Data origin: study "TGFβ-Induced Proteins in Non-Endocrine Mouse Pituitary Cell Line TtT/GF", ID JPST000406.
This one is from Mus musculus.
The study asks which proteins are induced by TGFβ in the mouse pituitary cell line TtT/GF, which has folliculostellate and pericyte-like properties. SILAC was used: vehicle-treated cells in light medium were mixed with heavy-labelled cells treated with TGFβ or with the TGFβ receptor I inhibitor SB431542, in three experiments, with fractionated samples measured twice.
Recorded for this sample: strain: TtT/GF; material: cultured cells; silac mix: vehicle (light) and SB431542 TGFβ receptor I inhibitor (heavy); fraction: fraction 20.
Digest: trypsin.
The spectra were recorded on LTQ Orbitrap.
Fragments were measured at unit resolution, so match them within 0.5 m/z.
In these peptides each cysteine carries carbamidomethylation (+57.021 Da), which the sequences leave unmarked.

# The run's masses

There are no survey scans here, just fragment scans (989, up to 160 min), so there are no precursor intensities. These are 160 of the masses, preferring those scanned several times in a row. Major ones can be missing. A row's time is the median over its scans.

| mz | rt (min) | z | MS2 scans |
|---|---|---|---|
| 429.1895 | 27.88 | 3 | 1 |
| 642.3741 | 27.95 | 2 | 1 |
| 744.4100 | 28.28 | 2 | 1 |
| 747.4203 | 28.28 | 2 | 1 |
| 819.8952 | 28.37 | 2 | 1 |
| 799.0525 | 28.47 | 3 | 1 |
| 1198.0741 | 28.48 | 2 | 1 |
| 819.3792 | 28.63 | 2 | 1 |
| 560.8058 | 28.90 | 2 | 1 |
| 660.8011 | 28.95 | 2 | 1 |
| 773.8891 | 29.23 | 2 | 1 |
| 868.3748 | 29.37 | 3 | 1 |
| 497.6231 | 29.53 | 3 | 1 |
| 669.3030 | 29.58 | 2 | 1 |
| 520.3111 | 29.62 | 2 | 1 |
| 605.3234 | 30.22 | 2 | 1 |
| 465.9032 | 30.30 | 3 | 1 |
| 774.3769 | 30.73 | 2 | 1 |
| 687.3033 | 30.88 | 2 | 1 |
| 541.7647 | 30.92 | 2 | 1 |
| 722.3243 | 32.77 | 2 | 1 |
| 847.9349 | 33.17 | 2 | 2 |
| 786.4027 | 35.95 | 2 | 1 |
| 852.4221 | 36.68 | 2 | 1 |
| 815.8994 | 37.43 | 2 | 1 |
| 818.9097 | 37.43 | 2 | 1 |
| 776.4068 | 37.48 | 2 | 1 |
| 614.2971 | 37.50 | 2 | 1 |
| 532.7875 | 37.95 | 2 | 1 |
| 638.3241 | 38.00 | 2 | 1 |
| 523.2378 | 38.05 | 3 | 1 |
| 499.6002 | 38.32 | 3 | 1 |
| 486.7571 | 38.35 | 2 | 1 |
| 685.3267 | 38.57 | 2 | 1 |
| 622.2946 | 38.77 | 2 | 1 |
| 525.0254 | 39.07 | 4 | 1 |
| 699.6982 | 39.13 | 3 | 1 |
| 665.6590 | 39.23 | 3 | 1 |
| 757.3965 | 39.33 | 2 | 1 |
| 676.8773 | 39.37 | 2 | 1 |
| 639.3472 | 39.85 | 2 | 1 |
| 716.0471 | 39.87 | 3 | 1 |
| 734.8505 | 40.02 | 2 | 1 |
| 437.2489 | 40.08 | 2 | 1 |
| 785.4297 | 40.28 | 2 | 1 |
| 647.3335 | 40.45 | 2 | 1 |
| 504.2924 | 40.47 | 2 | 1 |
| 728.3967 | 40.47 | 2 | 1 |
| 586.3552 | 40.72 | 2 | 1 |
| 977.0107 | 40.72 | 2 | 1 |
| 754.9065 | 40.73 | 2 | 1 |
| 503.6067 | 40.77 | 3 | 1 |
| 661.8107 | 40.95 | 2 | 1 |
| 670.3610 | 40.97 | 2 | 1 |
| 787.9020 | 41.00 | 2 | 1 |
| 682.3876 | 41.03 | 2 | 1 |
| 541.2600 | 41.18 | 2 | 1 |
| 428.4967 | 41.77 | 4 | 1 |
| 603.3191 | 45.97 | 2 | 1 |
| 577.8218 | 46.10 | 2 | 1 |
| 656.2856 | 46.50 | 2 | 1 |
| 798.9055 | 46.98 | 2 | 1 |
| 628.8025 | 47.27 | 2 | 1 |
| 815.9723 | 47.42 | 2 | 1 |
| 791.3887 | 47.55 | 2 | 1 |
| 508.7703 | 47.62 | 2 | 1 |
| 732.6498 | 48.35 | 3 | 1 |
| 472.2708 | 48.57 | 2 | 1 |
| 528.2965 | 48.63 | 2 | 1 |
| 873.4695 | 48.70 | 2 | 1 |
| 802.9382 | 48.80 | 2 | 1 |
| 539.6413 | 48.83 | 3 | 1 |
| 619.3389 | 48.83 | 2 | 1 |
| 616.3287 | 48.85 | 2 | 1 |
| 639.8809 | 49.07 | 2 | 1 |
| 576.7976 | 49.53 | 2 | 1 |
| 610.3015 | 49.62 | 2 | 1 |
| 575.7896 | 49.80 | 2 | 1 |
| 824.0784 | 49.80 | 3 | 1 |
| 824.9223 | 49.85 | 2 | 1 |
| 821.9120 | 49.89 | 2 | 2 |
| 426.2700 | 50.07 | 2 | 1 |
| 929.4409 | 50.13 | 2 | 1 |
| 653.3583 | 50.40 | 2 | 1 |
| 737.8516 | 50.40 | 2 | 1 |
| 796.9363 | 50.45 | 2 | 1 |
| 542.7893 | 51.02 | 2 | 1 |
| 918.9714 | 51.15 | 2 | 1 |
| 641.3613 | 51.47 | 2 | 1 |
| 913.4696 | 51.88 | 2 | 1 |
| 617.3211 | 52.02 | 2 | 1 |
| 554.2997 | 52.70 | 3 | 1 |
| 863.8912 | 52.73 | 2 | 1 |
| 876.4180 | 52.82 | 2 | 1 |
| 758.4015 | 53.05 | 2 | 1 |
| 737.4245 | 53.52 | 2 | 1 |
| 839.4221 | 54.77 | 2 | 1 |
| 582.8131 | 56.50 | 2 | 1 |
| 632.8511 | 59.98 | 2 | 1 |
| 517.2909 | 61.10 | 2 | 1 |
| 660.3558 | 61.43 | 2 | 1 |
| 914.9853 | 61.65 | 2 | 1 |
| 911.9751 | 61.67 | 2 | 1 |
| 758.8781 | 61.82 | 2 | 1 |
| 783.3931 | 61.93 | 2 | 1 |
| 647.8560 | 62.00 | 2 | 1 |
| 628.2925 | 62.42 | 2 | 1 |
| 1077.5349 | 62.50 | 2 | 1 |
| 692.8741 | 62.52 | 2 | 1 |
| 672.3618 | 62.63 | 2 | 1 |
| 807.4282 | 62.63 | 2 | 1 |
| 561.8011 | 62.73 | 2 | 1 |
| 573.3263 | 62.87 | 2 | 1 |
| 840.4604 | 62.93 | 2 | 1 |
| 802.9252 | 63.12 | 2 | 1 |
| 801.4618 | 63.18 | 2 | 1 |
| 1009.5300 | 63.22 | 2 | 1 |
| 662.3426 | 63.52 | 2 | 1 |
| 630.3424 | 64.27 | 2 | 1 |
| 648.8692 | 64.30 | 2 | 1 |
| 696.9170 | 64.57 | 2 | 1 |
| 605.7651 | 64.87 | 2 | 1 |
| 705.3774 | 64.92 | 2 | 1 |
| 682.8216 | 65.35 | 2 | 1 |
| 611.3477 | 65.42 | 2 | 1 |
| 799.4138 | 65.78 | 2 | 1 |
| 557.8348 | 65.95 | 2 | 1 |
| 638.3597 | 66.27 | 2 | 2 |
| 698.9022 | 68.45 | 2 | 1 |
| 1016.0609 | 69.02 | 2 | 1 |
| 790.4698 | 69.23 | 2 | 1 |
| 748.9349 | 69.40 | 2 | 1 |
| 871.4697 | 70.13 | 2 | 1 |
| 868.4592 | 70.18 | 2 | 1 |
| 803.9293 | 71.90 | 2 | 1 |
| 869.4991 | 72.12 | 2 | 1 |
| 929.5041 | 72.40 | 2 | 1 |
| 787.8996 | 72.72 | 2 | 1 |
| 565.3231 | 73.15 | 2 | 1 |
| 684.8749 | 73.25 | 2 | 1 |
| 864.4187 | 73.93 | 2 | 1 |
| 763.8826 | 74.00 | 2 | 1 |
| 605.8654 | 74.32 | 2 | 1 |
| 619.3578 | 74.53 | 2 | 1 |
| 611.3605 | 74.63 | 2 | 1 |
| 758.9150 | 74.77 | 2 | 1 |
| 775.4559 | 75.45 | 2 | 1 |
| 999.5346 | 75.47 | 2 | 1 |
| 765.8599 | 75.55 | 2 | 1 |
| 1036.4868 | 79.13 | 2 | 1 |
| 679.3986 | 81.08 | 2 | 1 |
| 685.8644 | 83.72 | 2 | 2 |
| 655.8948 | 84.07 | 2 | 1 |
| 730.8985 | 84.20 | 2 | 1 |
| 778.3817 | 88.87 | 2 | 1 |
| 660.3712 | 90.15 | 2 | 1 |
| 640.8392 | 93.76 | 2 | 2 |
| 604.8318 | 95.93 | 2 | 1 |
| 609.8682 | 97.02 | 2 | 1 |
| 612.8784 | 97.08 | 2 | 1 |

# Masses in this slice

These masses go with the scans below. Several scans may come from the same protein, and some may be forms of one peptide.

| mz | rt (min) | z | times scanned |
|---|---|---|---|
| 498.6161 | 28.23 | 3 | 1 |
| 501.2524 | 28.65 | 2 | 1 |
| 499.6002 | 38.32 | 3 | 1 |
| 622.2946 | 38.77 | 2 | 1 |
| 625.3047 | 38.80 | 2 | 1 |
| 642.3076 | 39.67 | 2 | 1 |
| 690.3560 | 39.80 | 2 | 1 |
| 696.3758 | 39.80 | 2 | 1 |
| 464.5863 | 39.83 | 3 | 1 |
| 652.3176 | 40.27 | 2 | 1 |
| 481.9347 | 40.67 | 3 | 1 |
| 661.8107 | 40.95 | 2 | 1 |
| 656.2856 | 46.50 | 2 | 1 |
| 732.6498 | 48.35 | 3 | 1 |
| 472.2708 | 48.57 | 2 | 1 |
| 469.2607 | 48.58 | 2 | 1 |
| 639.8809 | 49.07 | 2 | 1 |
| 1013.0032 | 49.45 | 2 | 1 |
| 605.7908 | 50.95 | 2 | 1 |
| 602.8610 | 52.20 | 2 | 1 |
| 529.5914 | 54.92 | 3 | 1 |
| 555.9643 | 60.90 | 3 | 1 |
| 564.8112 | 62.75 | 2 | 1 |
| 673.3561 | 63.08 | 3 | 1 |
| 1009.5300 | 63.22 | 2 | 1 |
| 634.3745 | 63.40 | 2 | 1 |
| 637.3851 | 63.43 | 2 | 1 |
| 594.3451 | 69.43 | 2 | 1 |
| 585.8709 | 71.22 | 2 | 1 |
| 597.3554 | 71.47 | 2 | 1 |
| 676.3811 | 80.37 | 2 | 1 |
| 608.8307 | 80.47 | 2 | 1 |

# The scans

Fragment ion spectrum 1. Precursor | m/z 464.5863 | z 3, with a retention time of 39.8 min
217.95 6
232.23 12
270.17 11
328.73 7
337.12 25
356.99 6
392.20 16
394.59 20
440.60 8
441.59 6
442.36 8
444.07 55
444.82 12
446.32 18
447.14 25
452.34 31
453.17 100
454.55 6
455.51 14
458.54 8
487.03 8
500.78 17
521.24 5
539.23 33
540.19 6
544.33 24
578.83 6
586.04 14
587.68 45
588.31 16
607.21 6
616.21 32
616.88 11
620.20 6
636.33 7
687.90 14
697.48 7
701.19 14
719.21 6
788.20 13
Peak identities:
  442.36 y4
  539.23 y5 +P
  270.17 y5^2
  337.12 y6^2 +K(+6)
  394.59 y7^2 +D
  444.07 y8^2 +V
  500.78 y9^2 +L
  544.33 y10^2 +S
  587.68 y11^2 +S
  616.21 y12^2 +G
  217.95 b2 +CG
  392.20 b4 +SS
  719.21 b7 +LVD
  620.20 b12^2
  521.24 y5-H2O
  578.83 y11-H2O^2
  701.19 b7-H2O
  458.54 precursor-H2O^3
  540.19 y5 iso1
Peptide matches: {"CGSSLVDK(+6)PFAAK(+6)": "99%"}
Protein: Four and a half LIM domains protein 2 (Fhl2, O70433)

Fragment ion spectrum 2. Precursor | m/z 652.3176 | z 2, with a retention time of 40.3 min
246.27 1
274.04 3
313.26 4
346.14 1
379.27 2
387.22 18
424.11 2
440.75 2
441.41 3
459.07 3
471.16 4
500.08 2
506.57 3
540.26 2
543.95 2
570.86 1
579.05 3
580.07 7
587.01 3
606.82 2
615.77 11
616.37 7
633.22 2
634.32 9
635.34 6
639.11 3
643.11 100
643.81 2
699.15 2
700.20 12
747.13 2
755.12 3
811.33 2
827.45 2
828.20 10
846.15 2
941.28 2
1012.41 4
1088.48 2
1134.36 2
Peak identities:
  313.26 y2 +CK(+6)
  540.26 y4 +VQ
  700.20 y5 +C
  828.20 y6 +Q
  941.28 y7 +L
  471.16 y7^2
  1012.41 y8 +A
  274.04 b2-H2O
  459.07 b4-NH3
  643.11 precursor-H2O^2
Peptide matches: {"QYALQCVQCK(+6)": "99%"}
Protein: Four and a half LIM domains protein 2 (Fhl2, O70433)

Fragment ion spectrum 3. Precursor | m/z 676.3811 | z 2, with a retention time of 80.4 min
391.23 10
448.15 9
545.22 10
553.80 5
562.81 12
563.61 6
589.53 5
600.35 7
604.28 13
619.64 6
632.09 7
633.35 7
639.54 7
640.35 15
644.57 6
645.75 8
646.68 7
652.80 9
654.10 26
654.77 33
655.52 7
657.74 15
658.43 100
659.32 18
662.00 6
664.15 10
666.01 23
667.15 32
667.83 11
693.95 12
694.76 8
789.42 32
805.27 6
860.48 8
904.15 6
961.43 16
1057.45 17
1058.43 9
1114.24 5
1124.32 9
Peak identities:
  448.15 y4
  658.43 y6 +PL
  789.42 y7 +M
  860.48 y8 +A
  961.43 y9 +T
  1124.32 y10 +Y
  562.81 y10^2
  391.23 b3 +NLY
  553.80 y10-H2O^2
  545.22 b5-H2O
  667.15 precursor-H2O^2
  659.32 y6 iso1
Peptide matches: {"NLYTAMPLPIGR(+6)": "99%"}
Protein: Protein argonaute-2 (Ago2, Q8CJG0)

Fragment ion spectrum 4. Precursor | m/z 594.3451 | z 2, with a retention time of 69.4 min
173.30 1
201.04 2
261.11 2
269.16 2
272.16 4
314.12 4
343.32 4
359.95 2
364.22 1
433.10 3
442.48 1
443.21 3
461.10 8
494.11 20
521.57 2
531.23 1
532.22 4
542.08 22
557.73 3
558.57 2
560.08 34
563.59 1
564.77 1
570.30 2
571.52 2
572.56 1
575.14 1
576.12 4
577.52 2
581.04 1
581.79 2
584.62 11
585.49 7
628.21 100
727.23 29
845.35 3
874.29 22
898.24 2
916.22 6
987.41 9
Peak identities:
  272.16 y2 +PR
  628.21 y6
  727.23 y7 +V
  874.29 y8 +F
  987.41 y9 +L
  494.11 y9^2
  201.04 b2 +SI
  314.12 b3 +L
  461.10 b4 +F
  560.08 b5 +V
  845.35 b8 +PTS
  443.21 b4-H2O
  433.10 a4
  532.22 a5
  542.08 b5-H2O or y10-H2O^2
Peptide matches: {"SILFVPTSAPR": "99%"}
Protein: Endoplasmin (Hsp90b1, P08113)

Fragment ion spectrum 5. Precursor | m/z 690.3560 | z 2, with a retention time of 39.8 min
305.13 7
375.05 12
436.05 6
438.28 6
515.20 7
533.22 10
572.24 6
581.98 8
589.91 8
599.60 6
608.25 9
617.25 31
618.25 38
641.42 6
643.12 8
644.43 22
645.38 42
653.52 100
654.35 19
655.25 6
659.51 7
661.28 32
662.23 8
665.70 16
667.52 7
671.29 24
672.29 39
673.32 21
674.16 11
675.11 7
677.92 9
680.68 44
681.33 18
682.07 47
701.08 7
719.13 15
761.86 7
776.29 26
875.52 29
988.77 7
Peak identities:
  436.05 y4
  533.22 y5 +P
  661.28 y6 +K
  776.29 y7 +D
  875.52 y8 +V
  438.28 y8^2
  305.13 b3 +CGS
  719.13 b7
  617.25 b12^2
  515.20 y5-H2O
  701.08 b7-H2O
  581.98 y11^2 or b11^2
  681.33 precursor-H2O^2
  682.07 precursor-NH3^2
  662.23 y6 iso1
Peptide matches: {"CGSSLVDKPFAAK": "99%"}
Protein: Four and a half LIM domains protein 2 (Fhl2, O70433)

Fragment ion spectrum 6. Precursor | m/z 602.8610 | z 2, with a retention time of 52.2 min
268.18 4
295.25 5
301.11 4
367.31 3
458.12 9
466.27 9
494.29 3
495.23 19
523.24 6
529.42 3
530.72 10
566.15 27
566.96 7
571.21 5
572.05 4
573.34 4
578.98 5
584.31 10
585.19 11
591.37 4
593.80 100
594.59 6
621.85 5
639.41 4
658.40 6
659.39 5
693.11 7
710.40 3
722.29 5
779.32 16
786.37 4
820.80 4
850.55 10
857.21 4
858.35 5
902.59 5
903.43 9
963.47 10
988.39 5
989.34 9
Peak identities:
  268.18 y2 +SR(+6)
  495.23 y5 +GAV
  566.15 y6 +A
  722.29 y8 +GV
  779.32 y9 +G
  850.55 y10 +A
  963.47 y11 +L
  639.41 b7
  710.40 b8 +A
  466.27 b5-NH3
  523.24 b6-NH3
  593.80 precursor-H2O^2
  566.96 y6 iso1
Peptide matches: {"QLLAGGVAGAVSR(+6)": "99%"}
Protein: Mitochondrial adenyl nucleotide antiporter SLC25A24 (Slc25a24, Q8BMD8)

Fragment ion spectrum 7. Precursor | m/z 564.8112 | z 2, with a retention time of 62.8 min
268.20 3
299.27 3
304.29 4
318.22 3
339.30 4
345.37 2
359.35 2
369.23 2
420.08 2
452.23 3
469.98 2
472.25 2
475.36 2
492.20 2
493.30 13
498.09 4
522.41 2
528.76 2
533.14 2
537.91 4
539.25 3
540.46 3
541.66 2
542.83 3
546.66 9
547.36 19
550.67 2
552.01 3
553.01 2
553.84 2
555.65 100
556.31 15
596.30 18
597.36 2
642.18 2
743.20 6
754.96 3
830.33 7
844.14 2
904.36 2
Peak identities:
  268.20 y2 +SR(+6)
  339.30 y3 +A
  452.23 y4 +L
  539.25 y5 +S
  596.30 y6 +G
  830.33 y8 +SF
  472.25 y9^2 +L
  299.27 b3 +QGL
  555.65 precursor-H2O^2
  597.36 y6 iso1
Peptide matches: {"QGLSFGSLASR(+6)": "99%"}
Protein: Mitochondrial import inner membrane translocase subunit TIM50 (Timm50, Q9D880)

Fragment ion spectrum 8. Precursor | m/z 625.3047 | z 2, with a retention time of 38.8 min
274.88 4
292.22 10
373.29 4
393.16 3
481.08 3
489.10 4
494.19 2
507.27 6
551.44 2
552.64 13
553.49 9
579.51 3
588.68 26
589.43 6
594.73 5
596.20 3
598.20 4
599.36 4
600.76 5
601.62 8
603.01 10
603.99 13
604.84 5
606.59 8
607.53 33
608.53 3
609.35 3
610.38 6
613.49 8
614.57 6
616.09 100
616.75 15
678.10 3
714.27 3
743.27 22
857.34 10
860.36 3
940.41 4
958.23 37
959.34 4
Peak identities:
  373.29 y3 +GYK(+6)
  743.27 y6 +PCI
  857.34 y7 +N
  958.23 y8 +T
  292.22 b2 +YQ
  393.16 b3 +T
  507.27 b4 +N
  603.99 b5 +P
  940.41 y8-H2O
  274.88 b2-NH3
  489.10 b4-H2O
  860.36 b7-NH3
  616.09 precursor-H2O^2
  604.84 b5 iso1
  959.34 y8 iso1
Peptide matches: {"YQTNPCIGYK(+6)": "99%"}
Protein: Integrin beta-5 (Itgb5, O70309)

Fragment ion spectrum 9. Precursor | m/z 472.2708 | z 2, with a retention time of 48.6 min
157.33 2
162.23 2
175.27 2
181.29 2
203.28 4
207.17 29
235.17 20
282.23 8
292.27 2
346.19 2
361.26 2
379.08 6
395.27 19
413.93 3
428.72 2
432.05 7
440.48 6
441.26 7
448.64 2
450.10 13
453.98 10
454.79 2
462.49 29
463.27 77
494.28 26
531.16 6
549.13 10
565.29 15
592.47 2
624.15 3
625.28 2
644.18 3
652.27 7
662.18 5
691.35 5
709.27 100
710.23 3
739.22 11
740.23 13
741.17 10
Peak identities:
  282.23 y2 +TR(+6)
  395.27 y3 +L
  494.28 y4 +V
  565.29 y5 +A
  652.27 y6 +S
  709.27 y7 +G
  428.72 y8^2 +F
  235.17 b2 +SF
  379.08 b4 +GS
  450.10 b5 +A
  549.13 b6 +V
  662.18 b7 +L
  691.35 y7-H2O
  432.05 b5-H2O
  531.16 b6-H2O
  644.18 b7-H2O
  207.17 a2
  463.27 precursor-H2O^2
  710.23 y7 iso1
Peptide matches: {"SFGSAVLTR(+6)": "99%"}
Protein: Aquaporin-1 (Aqp1, Q02013)

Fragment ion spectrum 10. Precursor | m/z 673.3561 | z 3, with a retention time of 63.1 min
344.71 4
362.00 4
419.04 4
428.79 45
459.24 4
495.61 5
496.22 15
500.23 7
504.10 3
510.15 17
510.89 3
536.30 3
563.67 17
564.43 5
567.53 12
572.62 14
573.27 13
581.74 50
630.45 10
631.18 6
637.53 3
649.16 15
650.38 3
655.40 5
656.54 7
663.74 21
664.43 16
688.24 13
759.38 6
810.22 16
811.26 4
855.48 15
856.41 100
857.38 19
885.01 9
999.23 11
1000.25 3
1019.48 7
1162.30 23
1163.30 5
Peak identities:
  688.24 y6
  344.71 y6^2
  759.38 y7 +A
  856.41 y8 +P
  428.79 y8^2
  1019.48 y9 +Y
  510.15 y9^2
  362.00 b3 +SNC
  496.22 b4 +K(+6)
  999.23 b9
  500.23 b9^2
  1162.30 b10 +Y
  581.74 b10^2
  630.45 b11^2 +P
  885.01 b16^2
  572.62 b10-H2O^2
  857.38 y8 iso1
  1000.25 b9 iso1
  1163.30 b10 iso1
Peptide matches: {"SNCK(+6)PSTFAYPAPLEVPK(+6)": "90%"}
Protein: 26S proteasome non-ATPase regulatory subunit 1 (Psmd1, Q3TXS7)

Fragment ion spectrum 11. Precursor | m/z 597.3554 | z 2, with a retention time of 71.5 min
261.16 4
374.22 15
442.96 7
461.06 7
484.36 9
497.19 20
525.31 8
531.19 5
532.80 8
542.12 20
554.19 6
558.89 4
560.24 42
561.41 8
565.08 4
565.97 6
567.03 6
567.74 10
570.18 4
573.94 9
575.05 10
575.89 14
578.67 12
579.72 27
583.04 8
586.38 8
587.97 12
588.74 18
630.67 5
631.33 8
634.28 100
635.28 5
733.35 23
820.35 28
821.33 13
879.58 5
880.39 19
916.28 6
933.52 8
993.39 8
Relative to scan 4, this peptide measures about 6.02 Da heavier. Recurring here: scan 4's b4 and b5. Shifted by that mass, divided by the ion's charge: scan 4's y6 to 634.28, y7 to 733.35, y8 to 880.39, y9 to 993.39, y9^2 to 497.19.
Peak identities:
  634.28 y6
  733.35 y7 +V
  880.39 y8 +F
  993.39 y9 +L
  497.19 y9^2
  461.06 b4
  560.24 b5 +V
  916.28 b9
  261.16 y2-NH3
  561.41 b5 iso1
  635.28 y6 iso1
Peptide matches: {"SILFVPTSAPR(+6)": "99%"}
Protein: Endoplasmin (Hsp90b1, P08113)

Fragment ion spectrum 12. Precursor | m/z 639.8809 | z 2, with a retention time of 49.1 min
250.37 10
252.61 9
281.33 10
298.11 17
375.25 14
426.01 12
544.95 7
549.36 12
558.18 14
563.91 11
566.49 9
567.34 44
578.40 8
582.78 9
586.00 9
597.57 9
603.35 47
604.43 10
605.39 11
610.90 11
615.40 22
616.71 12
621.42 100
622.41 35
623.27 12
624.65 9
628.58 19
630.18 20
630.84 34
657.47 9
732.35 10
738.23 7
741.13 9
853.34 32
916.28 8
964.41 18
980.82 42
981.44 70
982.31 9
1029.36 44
Peak identities:
  738.23 y6
  853.34 y7 +D
  981.44 y8 +Q
  558.18 y9^2 +K(+6)
  298.11 b2 +YK(+6)
  426.01 b3 +Q
  916.28 b7
  1029.36 b8 +L
  563.91 b9^2 +P
  964.41 y8-NH3
  549.36 y9-H2O^2
  630.84 precursor-H2O^2
  982.31 y8 iso1
Peptide matches: {"YK(+6)QDVYLLPK(+6)": "99%"}
Protein: Putative adenosylhomocysteinase 3 (Ahcyl2, Q68FL4) (or a close relative)

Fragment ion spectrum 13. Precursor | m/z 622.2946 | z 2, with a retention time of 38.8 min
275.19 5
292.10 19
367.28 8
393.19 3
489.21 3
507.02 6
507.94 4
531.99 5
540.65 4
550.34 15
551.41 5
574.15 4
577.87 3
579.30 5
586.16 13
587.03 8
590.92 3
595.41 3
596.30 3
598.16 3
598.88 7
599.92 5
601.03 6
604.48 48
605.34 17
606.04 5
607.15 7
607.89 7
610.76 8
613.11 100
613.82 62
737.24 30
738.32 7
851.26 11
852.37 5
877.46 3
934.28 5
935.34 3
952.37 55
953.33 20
Compared with scan 8, the neutral mass is about 6.02 Da lighter. The peaks in common include that scan's b2, b3, b4 and b5. Shifted by that mass: scan 8's y3 to 367.28, y6 to 737.24, y7 to 851.26, y8 to 952.37.
Peak identities:
  367.28 y3 +GYK
  737.24 y6 +PCI
  851.26 y7 +N
  952.37 y8 +T
  540.65 y9^2 +Q
  292.10 b2 +YQ
  393.19 b3 +T
  507.02 b4 +N
  604.48 b5 +P
  877.46 b7 +CI
  275.19 b2-NH3
  489.21 b4-H2O
  586.16 b5-H2O
  613.11 precursor-H2O^2
  605.34 b5 iso1
  738.32 y6 iso1
  852.37 y7 iso1
  953.33 y8 iso1
Peptide matches: {"YQTNPCIGYK": "99%"}
Protein: Integrin beta-5 (Itgb5, O70309)

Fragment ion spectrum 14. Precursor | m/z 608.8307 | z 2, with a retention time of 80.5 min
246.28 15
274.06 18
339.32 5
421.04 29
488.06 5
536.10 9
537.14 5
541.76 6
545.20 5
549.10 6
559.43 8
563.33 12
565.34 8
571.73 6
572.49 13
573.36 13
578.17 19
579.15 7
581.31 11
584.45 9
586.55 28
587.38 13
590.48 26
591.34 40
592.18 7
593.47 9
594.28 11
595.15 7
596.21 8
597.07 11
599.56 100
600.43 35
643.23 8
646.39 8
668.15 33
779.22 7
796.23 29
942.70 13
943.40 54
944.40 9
Peak identities:
  581.31 y5
  668.15 y6 +S
  796.23 y7 +Q
  943.40 y8 +F
  274.06 b2 +CL
  421.04 b3 +F
  549.10 b4 +Q
  779.22 y7-NH3
  599.56 precursor-H2O^2
  944.40 y8 iso1
Peptide matches: {"CLFQSPLFAK(+6)": "60%"}
Protein: Histone-arginine methyltransferase CARM1 (Carm1, Q9WVG6), if the peptide is right

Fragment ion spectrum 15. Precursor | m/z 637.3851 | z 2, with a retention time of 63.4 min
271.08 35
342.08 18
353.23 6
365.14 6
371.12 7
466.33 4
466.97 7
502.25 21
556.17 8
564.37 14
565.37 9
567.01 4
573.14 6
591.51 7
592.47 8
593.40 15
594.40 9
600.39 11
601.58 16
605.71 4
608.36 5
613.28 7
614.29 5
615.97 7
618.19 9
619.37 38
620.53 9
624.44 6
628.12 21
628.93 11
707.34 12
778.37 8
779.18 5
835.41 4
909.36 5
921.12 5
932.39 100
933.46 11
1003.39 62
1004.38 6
Peak identities:
  353.23 y3 +SIK(+6)
  466.33 y4 +L
  707.34 y6 +QI
  778.37 y7 +A
  835.41 y8 +G
  932.39 y9 +P
  1003.39 y10 +A
  502.25 y10^2
  271.08 b3 +NGV
  342.08 b4 +A
  628.12 precursor-H2O^2
  779.18 y7 iso1
  933.46 y9 iso1
  1004.38 y10 iso1
Peptide matches: {"NGVAPGAQILSIK(+6)": "99%"}
Protein: Tripeptidyl-peptidase 2 (Tpp2, Q64514)

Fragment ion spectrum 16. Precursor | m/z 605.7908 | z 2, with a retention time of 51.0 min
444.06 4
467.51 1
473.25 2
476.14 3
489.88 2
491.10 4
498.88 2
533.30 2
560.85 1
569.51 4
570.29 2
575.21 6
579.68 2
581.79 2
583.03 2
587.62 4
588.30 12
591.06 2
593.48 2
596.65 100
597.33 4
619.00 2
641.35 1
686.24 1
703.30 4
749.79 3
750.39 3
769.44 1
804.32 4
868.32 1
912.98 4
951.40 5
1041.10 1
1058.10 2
Peak identities:
  444.06 y3 +YQK(+6)
  575.21 y4 +M
  703.30 y5 +Q
  804.32 y6 +T
  951.40 y7 +F
  476.14 y7^2
  491.10 b4-NH3
  596.65 precursor-H2O^2
Peptide matches: {"QMFTQMYQK(+6)": "99%"}
Protein: Annexin A7 (Anxa7, Q07076)

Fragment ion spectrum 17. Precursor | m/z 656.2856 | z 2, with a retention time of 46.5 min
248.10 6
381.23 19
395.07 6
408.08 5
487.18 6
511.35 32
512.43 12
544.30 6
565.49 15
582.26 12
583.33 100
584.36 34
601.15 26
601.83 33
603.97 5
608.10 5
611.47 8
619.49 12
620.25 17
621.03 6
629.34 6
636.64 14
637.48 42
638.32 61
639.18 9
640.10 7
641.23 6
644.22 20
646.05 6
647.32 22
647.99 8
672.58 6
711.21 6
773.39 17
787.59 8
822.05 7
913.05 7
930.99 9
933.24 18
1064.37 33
Peak identities:
  381.23 y3 +SLR(+6)
  544.30 y4 +Y
  601.15 y5 +G
  773.39 y7 +TA
  933.24 y8 +C
  1064.37 y9 +M
  248.10 b2 +SC
  711.21 b6
  930.99 b8 +GY
  913.05 b8-H2O
  647.32 precursor-H2O^2
Peptide matches: {"SCMCTAGYSLR(+6)": "99%"}
Protein: Prolow-density lipoprotein receptor-related protein 1 (Lrp1, Q91ZX7)

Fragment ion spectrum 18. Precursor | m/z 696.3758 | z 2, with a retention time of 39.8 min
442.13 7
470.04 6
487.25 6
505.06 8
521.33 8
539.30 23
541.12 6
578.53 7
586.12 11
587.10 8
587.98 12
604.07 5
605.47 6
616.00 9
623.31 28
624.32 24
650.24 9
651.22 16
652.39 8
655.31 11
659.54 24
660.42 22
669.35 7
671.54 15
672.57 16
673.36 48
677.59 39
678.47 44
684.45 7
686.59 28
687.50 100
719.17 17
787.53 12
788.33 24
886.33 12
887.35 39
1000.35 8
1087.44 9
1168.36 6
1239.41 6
The same neutral mass as scan 1, at another charge and at about the same time. Shared peaks include scan 1's b7, y4, y5 and y11^2.
Peak identities:
  442.13 y4
  539.30 y5 +P
  673.36 y6 +K(+6)
  788.33 y7 +D
  887.35 y8 +V
  1000.35 y9 +L
  1087.44 y10 +S
  587.98 y11^2 +S
  505.06 b5
  604.07 b6 +V
  719.17 b7 +D
  1168.36 b11
  1239.41 b12 +A
  521.33 y5-H2O
  487.25 b5-H2O
  586.12 b6-H2O
  687.50 precursor-H2O^2
Peptide matches: {"CGSSLVDK(+6)PFAAK(+6)": "99%"}
Protein: Four and a half LIM domains protein 2 (Fhl2, O70433)

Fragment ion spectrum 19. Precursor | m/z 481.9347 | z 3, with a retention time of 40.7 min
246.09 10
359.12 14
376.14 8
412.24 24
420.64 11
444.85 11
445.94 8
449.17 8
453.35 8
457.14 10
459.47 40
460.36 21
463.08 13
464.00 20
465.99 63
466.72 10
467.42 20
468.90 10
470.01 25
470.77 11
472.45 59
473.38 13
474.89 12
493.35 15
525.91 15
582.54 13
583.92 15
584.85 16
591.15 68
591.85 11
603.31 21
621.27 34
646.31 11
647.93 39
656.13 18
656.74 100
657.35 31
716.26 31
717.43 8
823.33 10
Peak identities:
  493.35 y4
  591.15 y10^2
  656.74 y11^2 +M
  525.91 b9^2
  646.31 b11^2 +QI
  376.14 y3-H2O
  467.42 b8-H2O^2
  412.24 y7^2 or b7^2
  603.31 b5-H2O or y5-H2O
  621.27 y5 or b5
  823.33 b7 or y7
Peptide matches: {"MMR(+6)PVSDQVQIK(+6)": "99%"}
Protein: PAT complex subunit CCDC47 (Ccdc47, Q9D024)

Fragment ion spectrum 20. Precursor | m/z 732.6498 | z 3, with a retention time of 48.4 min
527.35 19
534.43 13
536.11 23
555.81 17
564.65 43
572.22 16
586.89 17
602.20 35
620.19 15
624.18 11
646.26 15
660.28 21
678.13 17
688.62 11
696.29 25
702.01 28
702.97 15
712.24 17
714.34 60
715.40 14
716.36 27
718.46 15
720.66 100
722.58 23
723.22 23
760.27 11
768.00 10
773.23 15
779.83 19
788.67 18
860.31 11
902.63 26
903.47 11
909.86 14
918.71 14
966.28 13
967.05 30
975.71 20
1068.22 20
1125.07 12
Peak identities:
  572.22 y6
  716.36 y8 +GS
  860.31 y10 +SG
  536.11 y13^2 +PGG
  564.65 y14^2 +G
  646.26 y15^2 +Y
  788.67 y19^2
  918.71 y21^2 +PY
  620.19 b6
  1068.22 b11
  712.24 b16^2
  602.20 b6-H2O
  760.27 y18^2 or b18-H2O^2
  773.23 y9 or b9-H2O
Peptide matches: {"NMGGPYGGGNYGPGGSGGSGGYGGR(+6)": "99%"}
Protein: Heterogeneous nuclear ribonucleoproteins A2/B1 (Hnrnpa2b1, O88569)

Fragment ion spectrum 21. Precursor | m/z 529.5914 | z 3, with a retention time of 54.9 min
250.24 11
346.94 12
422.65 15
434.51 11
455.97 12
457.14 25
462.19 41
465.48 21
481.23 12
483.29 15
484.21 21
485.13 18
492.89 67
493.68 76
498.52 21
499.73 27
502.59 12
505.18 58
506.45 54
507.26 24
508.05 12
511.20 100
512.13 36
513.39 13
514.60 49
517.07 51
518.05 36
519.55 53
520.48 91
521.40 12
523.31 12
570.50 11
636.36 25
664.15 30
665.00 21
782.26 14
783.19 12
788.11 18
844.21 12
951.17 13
Peak identities:
  250.24 y2 +PK(+6)
  523.31 y4 +CL
  636.36 y5 +L
  457.14 y8^2 +GGY
  664.15 y11^2 +NHY
  511.20 b4
  788.11 b7 +YGG
  951.17 b8 +Y
  505.18 y4-H2O
  512.13 b4 iso1
Peptide matches: {"CVNHYGGYLCLPK(+6)": "99%"}
Protein: EGF-containing fibulin-like extracellular matrix protein 1 (Efemp1, Q8BPB5)

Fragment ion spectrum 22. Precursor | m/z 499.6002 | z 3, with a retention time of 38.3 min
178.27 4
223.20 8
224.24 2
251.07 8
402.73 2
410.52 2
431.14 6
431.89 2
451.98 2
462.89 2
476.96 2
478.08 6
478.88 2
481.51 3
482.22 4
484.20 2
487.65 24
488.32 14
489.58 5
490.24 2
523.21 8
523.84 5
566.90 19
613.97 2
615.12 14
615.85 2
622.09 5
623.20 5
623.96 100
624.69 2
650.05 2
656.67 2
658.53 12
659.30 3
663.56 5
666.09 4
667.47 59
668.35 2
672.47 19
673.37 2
Peak identities:
  431.14 y8^2
  487.65 y9^2 +L
  566.90 y11^2 +SA
  623.96 y12^2 +N
  251.07 b2 +YS
  615.12 y12-H2O^2
  658.53 y13-H2O^2
  223.20 a2
  523.21 b5 or y10^2
  667.47 y6 or y13^2
Peptide matches: {"YSNSALGHVNSTIK(+6)": "99%"}
Protein: Reticulon-4 (Rtn4, Q99P72)

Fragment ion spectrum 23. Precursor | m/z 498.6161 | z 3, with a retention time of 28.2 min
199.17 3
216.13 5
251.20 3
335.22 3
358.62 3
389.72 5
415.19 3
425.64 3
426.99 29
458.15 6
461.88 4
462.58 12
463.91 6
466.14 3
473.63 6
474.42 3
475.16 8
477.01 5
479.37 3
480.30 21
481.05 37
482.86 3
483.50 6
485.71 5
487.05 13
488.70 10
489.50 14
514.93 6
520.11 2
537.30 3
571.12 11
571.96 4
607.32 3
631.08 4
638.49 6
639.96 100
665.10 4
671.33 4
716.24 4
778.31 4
Peak identities:
  537.30 y4
  778.31 y6 +LQ
  389.72 y6^2
  458.15 y7^2 +H
  514.93 y8^2 +L
  571.12 y9^2 +L
  639.96 y10^2 +H
  426.99 y10^3
  216.13 b2 +SQ
  466.14 b4 +HL
  716.24 b6 +LH
  358.62 b6^2
  415.19 b7^2 +L
  479.37 b8^2 +Q
  607.32 b10^2 +QQ
  671.33 b11^2 +Q
Peptide matches: {"SQHLLHLQQQQK(+6)": "99%"}
Protein: mRNA decay activator protein ZFP36L2 (Zfp36l2, P23949)

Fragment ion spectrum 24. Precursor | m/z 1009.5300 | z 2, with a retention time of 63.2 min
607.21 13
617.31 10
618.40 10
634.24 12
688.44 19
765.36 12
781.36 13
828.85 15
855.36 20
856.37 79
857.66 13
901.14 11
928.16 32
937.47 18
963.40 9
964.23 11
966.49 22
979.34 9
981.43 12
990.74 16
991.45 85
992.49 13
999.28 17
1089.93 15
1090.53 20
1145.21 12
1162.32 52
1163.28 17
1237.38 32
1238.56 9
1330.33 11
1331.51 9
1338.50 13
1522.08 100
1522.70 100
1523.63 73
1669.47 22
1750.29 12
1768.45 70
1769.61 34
Same neutral mass as scan 10, in a different charge state and at about the same time. Recurring here: that scan's b9, b10, y6 and y8.
Peak identities:
  688.44 y6
  856.37 y8 +PA
  1090.53 y10 +AY
  1237.38 y11 +F
  1338.50 y12 +T
  1522.70 y14 +PS
  828.85 y15^2 +K(+6)
  781.36 b7
  928.16 b8 +F
  999.28 b9 +A
  1162.32 b10 +Y
  1330.33 b12 +PA
  1669.47 b15 +PLE
  1768.45 b16 +V
  981.43 b9-H2O
  1145.21 b10-NH3
  1163.28 b10 iso1
  1238.56 y11 iso1
  1331.51 b12 iso1
  1523.63 y14 iso1
  1769.61 b16 iso1
Peptide matches: {"SNCK(+6)PSTFAYPAPLEVPK(+6)": "99%"}
Protein: 26S proteasome non-ATPase regulatory subunit 1 (Psmd1, Q3TXS7)

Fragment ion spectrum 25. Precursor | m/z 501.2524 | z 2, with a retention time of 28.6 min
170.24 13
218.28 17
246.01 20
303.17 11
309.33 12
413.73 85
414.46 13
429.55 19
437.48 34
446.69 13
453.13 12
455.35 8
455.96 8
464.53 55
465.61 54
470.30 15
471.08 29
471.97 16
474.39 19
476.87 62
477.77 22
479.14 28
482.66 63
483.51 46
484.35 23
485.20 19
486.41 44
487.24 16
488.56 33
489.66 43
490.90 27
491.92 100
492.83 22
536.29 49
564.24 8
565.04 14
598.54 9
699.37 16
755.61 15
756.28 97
Peak identities:
  309.33 y2 +QR(+6)
  437.48 y3 +Q
  536.29 y4 +V
  699.37 y5 +Y
  756.28 y6 +G
  246.01 b2 +NM
  303.17 b3 +G
  565.04 b5 +YV
  491.92 precursor-H2O^2
Peptide matches: {"NMGYVQQR(+6)": "99%"}
Protein: Mitotic checkpoint protein BUB3 (Bub3, Q9WVA3)

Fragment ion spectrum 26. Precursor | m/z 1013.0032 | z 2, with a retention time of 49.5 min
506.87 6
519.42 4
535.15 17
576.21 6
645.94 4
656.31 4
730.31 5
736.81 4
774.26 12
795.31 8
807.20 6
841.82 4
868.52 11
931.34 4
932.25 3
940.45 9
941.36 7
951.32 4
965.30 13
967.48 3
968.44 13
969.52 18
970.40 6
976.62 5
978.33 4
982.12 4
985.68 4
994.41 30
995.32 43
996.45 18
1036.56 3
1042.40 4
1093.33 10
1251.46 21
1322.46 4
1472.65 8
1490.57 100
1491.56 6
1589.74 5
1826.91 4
Peak identities:
  576.21 y6
  807.20 y9 +GSS
  965.30 y11 +GT
  1036.56 y12 +A
  1093.33 y13 +G
  1251.46 y15 +GT
  1322.46 y16 +A
  1490.57 y18 +PA
  1589.74 y19 +V
  795.31 y19^2
  535.15 b4
  774.26 b7 +PAA
  1472.65 y18-H2O
  736.81 y18-H2O^2
  1042.40 b11-H2O
  1491.56 y18 iso1
Peptide matches: {"FCQVPAAGTGAGTGSSGPGLAR(+6)": "90%"}
Protein: Latent-transforming growth factor beta-binding protein 3 (Ltbp3, Q61810)

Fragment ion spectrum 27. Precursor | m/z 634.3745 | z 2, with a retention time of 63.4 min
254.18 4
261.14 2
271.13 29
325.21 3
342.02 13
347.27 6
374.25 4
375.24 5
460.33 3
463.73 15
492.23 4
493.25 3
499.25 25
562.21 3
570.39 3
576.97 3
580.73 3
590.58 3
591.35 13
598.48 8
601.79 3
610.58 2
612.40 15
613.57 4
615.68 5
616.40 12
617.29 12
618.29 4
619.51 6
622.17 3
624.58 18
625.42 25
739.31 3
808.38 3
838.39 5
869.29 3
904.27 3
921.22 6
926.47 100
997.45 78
Compared with scan 15, this peptide measures about 6.02 Da lighter. Recurring here: scan 15's b3 and b4. Shifted by that mass, divided by the ion's charge: scan 15's y3 to 347.27, y4 to 460.33, y9 to 926.47, y10 to 997.45, y10^2 to 499.25.
Peak identities:
  347.27 y3 +SIK
  460.33 y4 +L
  926.47 y9
  463.73 y9^2
  997.45 y10 +A
  499.25 y10^2
  271.13 b3 +NGV
  342.02 b4 +A
  808.38 b9
  254.18 b3-NH3
  325.21 b4-NH3
  904.27 b10-NH3
  625.42 precursor-H2O^2
Peptide matches: {"NGVAPGAQILSIK": "90%"}
Protein: Tripeptidyl-peptidase 2 (Tpp2, Q64514)

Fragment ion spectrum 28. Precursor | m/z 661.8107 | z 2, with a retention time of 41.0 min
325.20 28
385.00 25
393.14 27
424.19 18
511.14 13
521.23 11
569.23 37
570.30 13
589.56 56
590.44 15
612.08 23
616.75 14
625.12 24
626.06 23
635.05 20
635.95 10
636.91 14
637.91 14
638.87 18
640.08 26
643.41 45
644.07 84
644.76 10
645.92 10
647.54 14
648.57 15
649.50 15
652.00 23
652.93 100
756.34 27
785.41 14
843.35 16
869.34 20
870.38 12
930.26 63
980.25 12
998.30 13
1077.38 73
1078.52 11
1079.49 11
Peak identities:
  325.20 y3 +SGR(+6)
  424.19 y4 +V
  511.14 y5 +S
  612.08 y6 +T
  756.34 y8 +SG
  843.35 y9 +S
  930.26 y10 +S
  1077.38 y11 +F
  393.14 b3 +NMF
  998.30 b10
  980.25 b10-H2O
  652.93 precursor-H2O^2
  1078.52 y11 iso1
Peptide matches: {"NMFSSSGTSVSGR(+6)": "99%"}
Protein: Nuclear pore complex protein Nup153 (Nup153, E9Q3G8)

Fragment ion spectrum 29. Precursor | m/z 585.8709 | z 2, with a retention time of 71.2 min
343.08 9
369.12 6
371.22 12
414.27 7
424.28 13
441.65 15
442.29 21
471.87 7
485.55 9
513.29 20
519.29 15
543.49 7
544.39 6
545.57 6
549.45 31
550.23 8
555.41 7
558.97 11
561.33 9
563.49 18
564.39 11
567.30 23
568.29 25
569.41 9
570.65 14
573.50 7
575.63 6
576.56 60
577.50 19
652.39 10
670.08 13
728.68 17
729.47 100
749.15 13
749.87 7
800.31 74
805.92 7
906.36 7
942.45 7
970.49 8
Peak identities:
  519.29 y4
  729.47 y6 +PL
  800.31 y7 +A
  970.49 y9 +GI
  371.22 b4
  442.29 b5 +A
  652.39 b7 +PL
  424.28 b5-H2O
  414.27 a5
  576.56 precursor-H2O^2
Peptide matches: {"SLGIAPLPLQR(+6)": "99%"}
Protein: Microtubule-associated protein 1S (Map1s, Q8C052)

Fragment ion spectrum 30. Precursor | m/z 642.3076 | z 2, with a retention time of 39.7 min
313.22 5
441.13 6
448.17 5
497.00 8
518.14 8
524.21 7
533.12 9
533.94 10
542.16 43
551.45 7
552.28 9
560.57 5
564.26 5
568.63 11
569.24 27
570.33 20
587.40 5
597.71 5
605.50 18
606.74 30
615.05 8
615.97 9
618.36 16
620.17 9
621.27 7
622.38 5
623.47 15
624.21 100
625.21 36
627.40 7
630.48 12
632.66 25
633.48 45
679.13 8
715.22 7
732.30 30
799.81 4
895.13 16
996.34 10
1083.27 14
Peak identities:
  313.22 y2 +CK(+6)
  441.13 y3 +Q
  569.24 y4 +Q
  732.30 y5 +Y
  895.13 y6 +Y
  448.17 y6^2
  996.34 y7 +T
  1083.27 y8 +S
  542.16 y8^2
  552.28 b5
  524.21 a5
  633.48 precursor-H2O^2
Peptide matches: {"SLSTYYQQCK(+6)": "99%"}
Protein: Mitogen-activated protein kinase kinase kinase 7 (Map3k7, Q62073)

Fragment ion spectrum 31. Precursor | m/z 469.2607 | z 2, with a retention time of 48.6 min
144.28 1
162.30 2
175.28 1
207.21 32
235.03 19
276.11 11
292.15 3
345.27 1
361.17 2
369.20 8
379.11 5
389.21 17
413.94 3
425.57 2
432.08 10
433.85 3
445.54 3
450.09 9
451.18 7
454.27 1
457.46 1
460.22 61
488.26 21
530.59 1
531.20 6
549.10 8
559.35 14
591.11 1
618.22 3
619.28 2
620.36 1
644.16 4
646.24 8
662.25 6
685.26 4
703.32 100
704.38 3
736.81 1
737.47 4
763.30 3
Compared with scan 9, the neutral mass is about 6.02 Da lighter. The peaks in common include that scan's b2, b4, b5, b6 and b7. Shifted by that mass: scan 9's y2 to 276.11, y3 to 389.21, y4 to 488.26, y5 to 559.35, y6 to 646.24.
Peak identities:
  276.11 y2 +TR
  389.21 y3 +L
  488.26 y4 +V
  559.35 y5 +A
  646.24 y6 +S
  703.32 y7 +G
  235.03 b2 +SF
  292.15 b3 +G
  379.11 b4 +S
  450.09 b5 +A
  549.10 b6 +V
  662.25 b7 +L
  763.30 b8 +T
  685.26 y7-H2O
  361.17 b4-H2O
  432.08 b5-H2O
  531.20 b6-H2O
  207.21 a2
  460.22 precursor-H2O^2
  704.38 y7 iso1
Peptide matches: {"SFGSAVLTR": "99%"}
Protein: Aquaporin-1 (Aqp1, Q02013)

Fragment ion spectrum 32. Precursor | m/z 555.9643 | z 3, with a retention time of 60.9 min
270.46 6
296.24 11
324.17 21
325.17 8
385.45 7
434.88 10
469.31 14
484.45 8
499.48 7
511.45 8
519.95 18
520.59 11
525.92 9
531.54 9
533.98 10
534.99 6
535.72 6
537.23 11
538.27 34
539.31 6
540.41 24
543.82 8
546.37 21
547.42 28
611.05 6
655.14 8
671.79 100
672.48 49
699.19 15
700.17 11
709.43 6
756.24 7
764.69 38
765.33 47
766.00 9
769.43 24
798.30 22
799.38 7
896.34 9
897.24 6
Peak identities:
  469.31 y4
  540.41 y5 +A
  769.43 y7 +ND
  385.45 y7^2
  434.88 y8^2 +V
  484.45 y9^2 +V
  671.79 y12^2 +PFM
  765.33 y13^2 +W
  324.17 b2 +HW
  699.19 b5 +PFM
  798.30 b6 +V
  296.24 a2
  799.38 b6 iso1
Peptide matches: {"HWPFMVVNDAGR(+6)PK(+6)": "99%"}
Protein: Heat shock cognate 71 kDa protein (Hspa8, P63017)

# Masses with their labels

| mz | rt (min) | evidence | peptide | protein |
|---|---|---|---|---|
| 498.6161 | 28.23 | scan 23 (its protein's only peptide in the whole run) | SQHLLHLQQQQK(+6) | Zfp36l2 (rests on one peptide) |
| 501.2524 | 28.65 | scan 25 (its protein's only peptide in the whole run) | NMGYVQQR(+6) | Bub3 (rests on one peptide) |
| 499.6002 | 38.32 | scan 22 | YSNSALGHVNSTIK(+6) | Rtn4 |
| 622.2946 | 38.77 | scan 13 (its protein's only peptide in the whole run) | YQTNPCIGYK | Itgb5 (rests on one peptide) |
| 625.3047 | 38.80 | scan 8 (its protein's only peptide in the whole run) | YQTNPCIGYK(+6) | Itgb5 (rests on one peptide) |
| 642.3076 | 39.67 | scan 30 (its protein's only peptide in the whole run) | SLSTYYQQCK(+6) | Map3k7 (rests on one peptide) |
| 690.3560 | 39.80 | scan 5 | CGSSLVDKPFAAK | Fhl2 |
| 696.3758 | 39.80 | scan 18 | CGSSLVDK(+6)PFAAK(+6) | Fhl2 |
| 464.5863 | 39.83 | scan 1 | CGSSLVDK(+6)PFAAK(+6) | Fhl2 |
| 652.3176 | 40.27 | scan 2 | QYALQCVQCK(+6) | Fhl2 |
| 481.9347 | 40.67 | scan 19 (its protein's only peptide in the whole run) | MMR(+6)PVSDQVQIK(+6) | Ccdc47 (rests on one peptide) |
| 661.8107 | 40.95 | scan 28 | NMFSSSGTSVSGR(+6) | Nup153 |
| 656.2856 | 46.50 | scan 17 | SCMCTAGYSLR(+6) | Lrp1 |
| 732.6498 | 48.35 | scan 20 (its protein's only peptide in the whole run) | NMGGPYGGGNYGPGGSGGSGGYGGR(+6) | Hnrnpa2b1 (rests on one peptide) |
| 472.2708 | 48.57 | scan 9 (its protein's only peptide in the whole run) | SFGSAVLTR(+6) | Aqp1 (rests on one peptide) |
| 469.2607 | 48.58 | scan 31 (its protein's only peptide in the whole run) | SFGSAVLTR | Aqp1 (rests on one peptide) |
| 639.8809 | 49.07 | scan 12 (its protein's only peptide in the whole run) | YK(+6)QDVYLLPK(+6) | Ahcyl2 (or a close relative) (rests on one peptide) |
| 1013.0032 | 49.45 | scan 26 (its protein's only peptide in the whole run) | FCQVPAAGTGAGTGSSGPGLAR(+6) | Ltbp3 (rests on one peptide) |
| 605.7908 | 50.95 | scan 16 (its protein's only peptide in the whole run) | QMFTQMYQK(+6) | Anxa7 (rests on one peptide) |
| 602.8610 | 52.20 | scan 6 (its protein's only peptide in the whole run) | QLLAGGVAGAVSR(+6) | Slc25a24 (rests on one peptide) |
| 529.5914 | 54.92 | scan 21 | CVNHYGGYLCLPK(+6) | Efemp1 |
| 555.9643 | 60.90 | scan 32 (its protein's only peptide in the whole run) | HWPFMVVNDAGR(+6)PK(+6) | Hspa8 (rests on one peptide) |
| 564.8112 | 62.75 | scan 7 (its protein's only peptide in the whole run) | QGLSFGSLASR(+6) | Timm50 (rests on one peptide) |
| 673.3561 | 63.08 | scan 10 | SNCK(+6)PSTFAYPAPLEVPK(+6) | Psmd1 |
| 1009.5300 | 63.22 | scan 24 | SNCK(+6)PSTFAYPAPLEVPK(+6) | Psmd1 |
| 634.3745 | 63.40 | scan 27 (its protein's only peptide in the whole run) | NGVAPGAQILSIK | Tpp2 (rests on one peptide) |
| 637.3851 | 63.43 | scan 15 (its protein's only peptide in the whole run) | NGVAPGAQILSIK(+6) | Tpp2 (rests on one peptide) |
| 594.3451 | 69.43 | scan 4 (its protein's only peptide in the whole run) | SILFVPTSAPR | Hsp90b1 (rests on one peptide) |
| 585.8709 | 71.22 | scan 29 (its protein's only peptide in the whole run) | SLGIAPLPLQR(+6) | Map1s (rests on one peptide) |
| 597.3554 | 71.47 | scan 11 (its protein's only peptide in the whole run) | SILFVPTSAPR(+6) | Hsp90b1 (rests on one peptide) |
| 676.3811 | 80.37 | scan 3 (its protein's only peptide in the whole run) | NLYTAMPLPIGR(+6) | Ago2 (rests on one peptide) |
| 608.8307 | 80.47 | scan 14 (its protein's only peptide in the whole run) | CLFQSPLFAK(+6) (uncertain) | Carm1, if the peptide is right (rests on one peptide) |

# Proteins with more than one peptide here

- Scans 1, 2, 5 and 18: 2 peptides of Four and a half LIM domains protein 2 (Fhl2, O70433). These scans cover residues 71-83 and 157-166 of its 279 residues.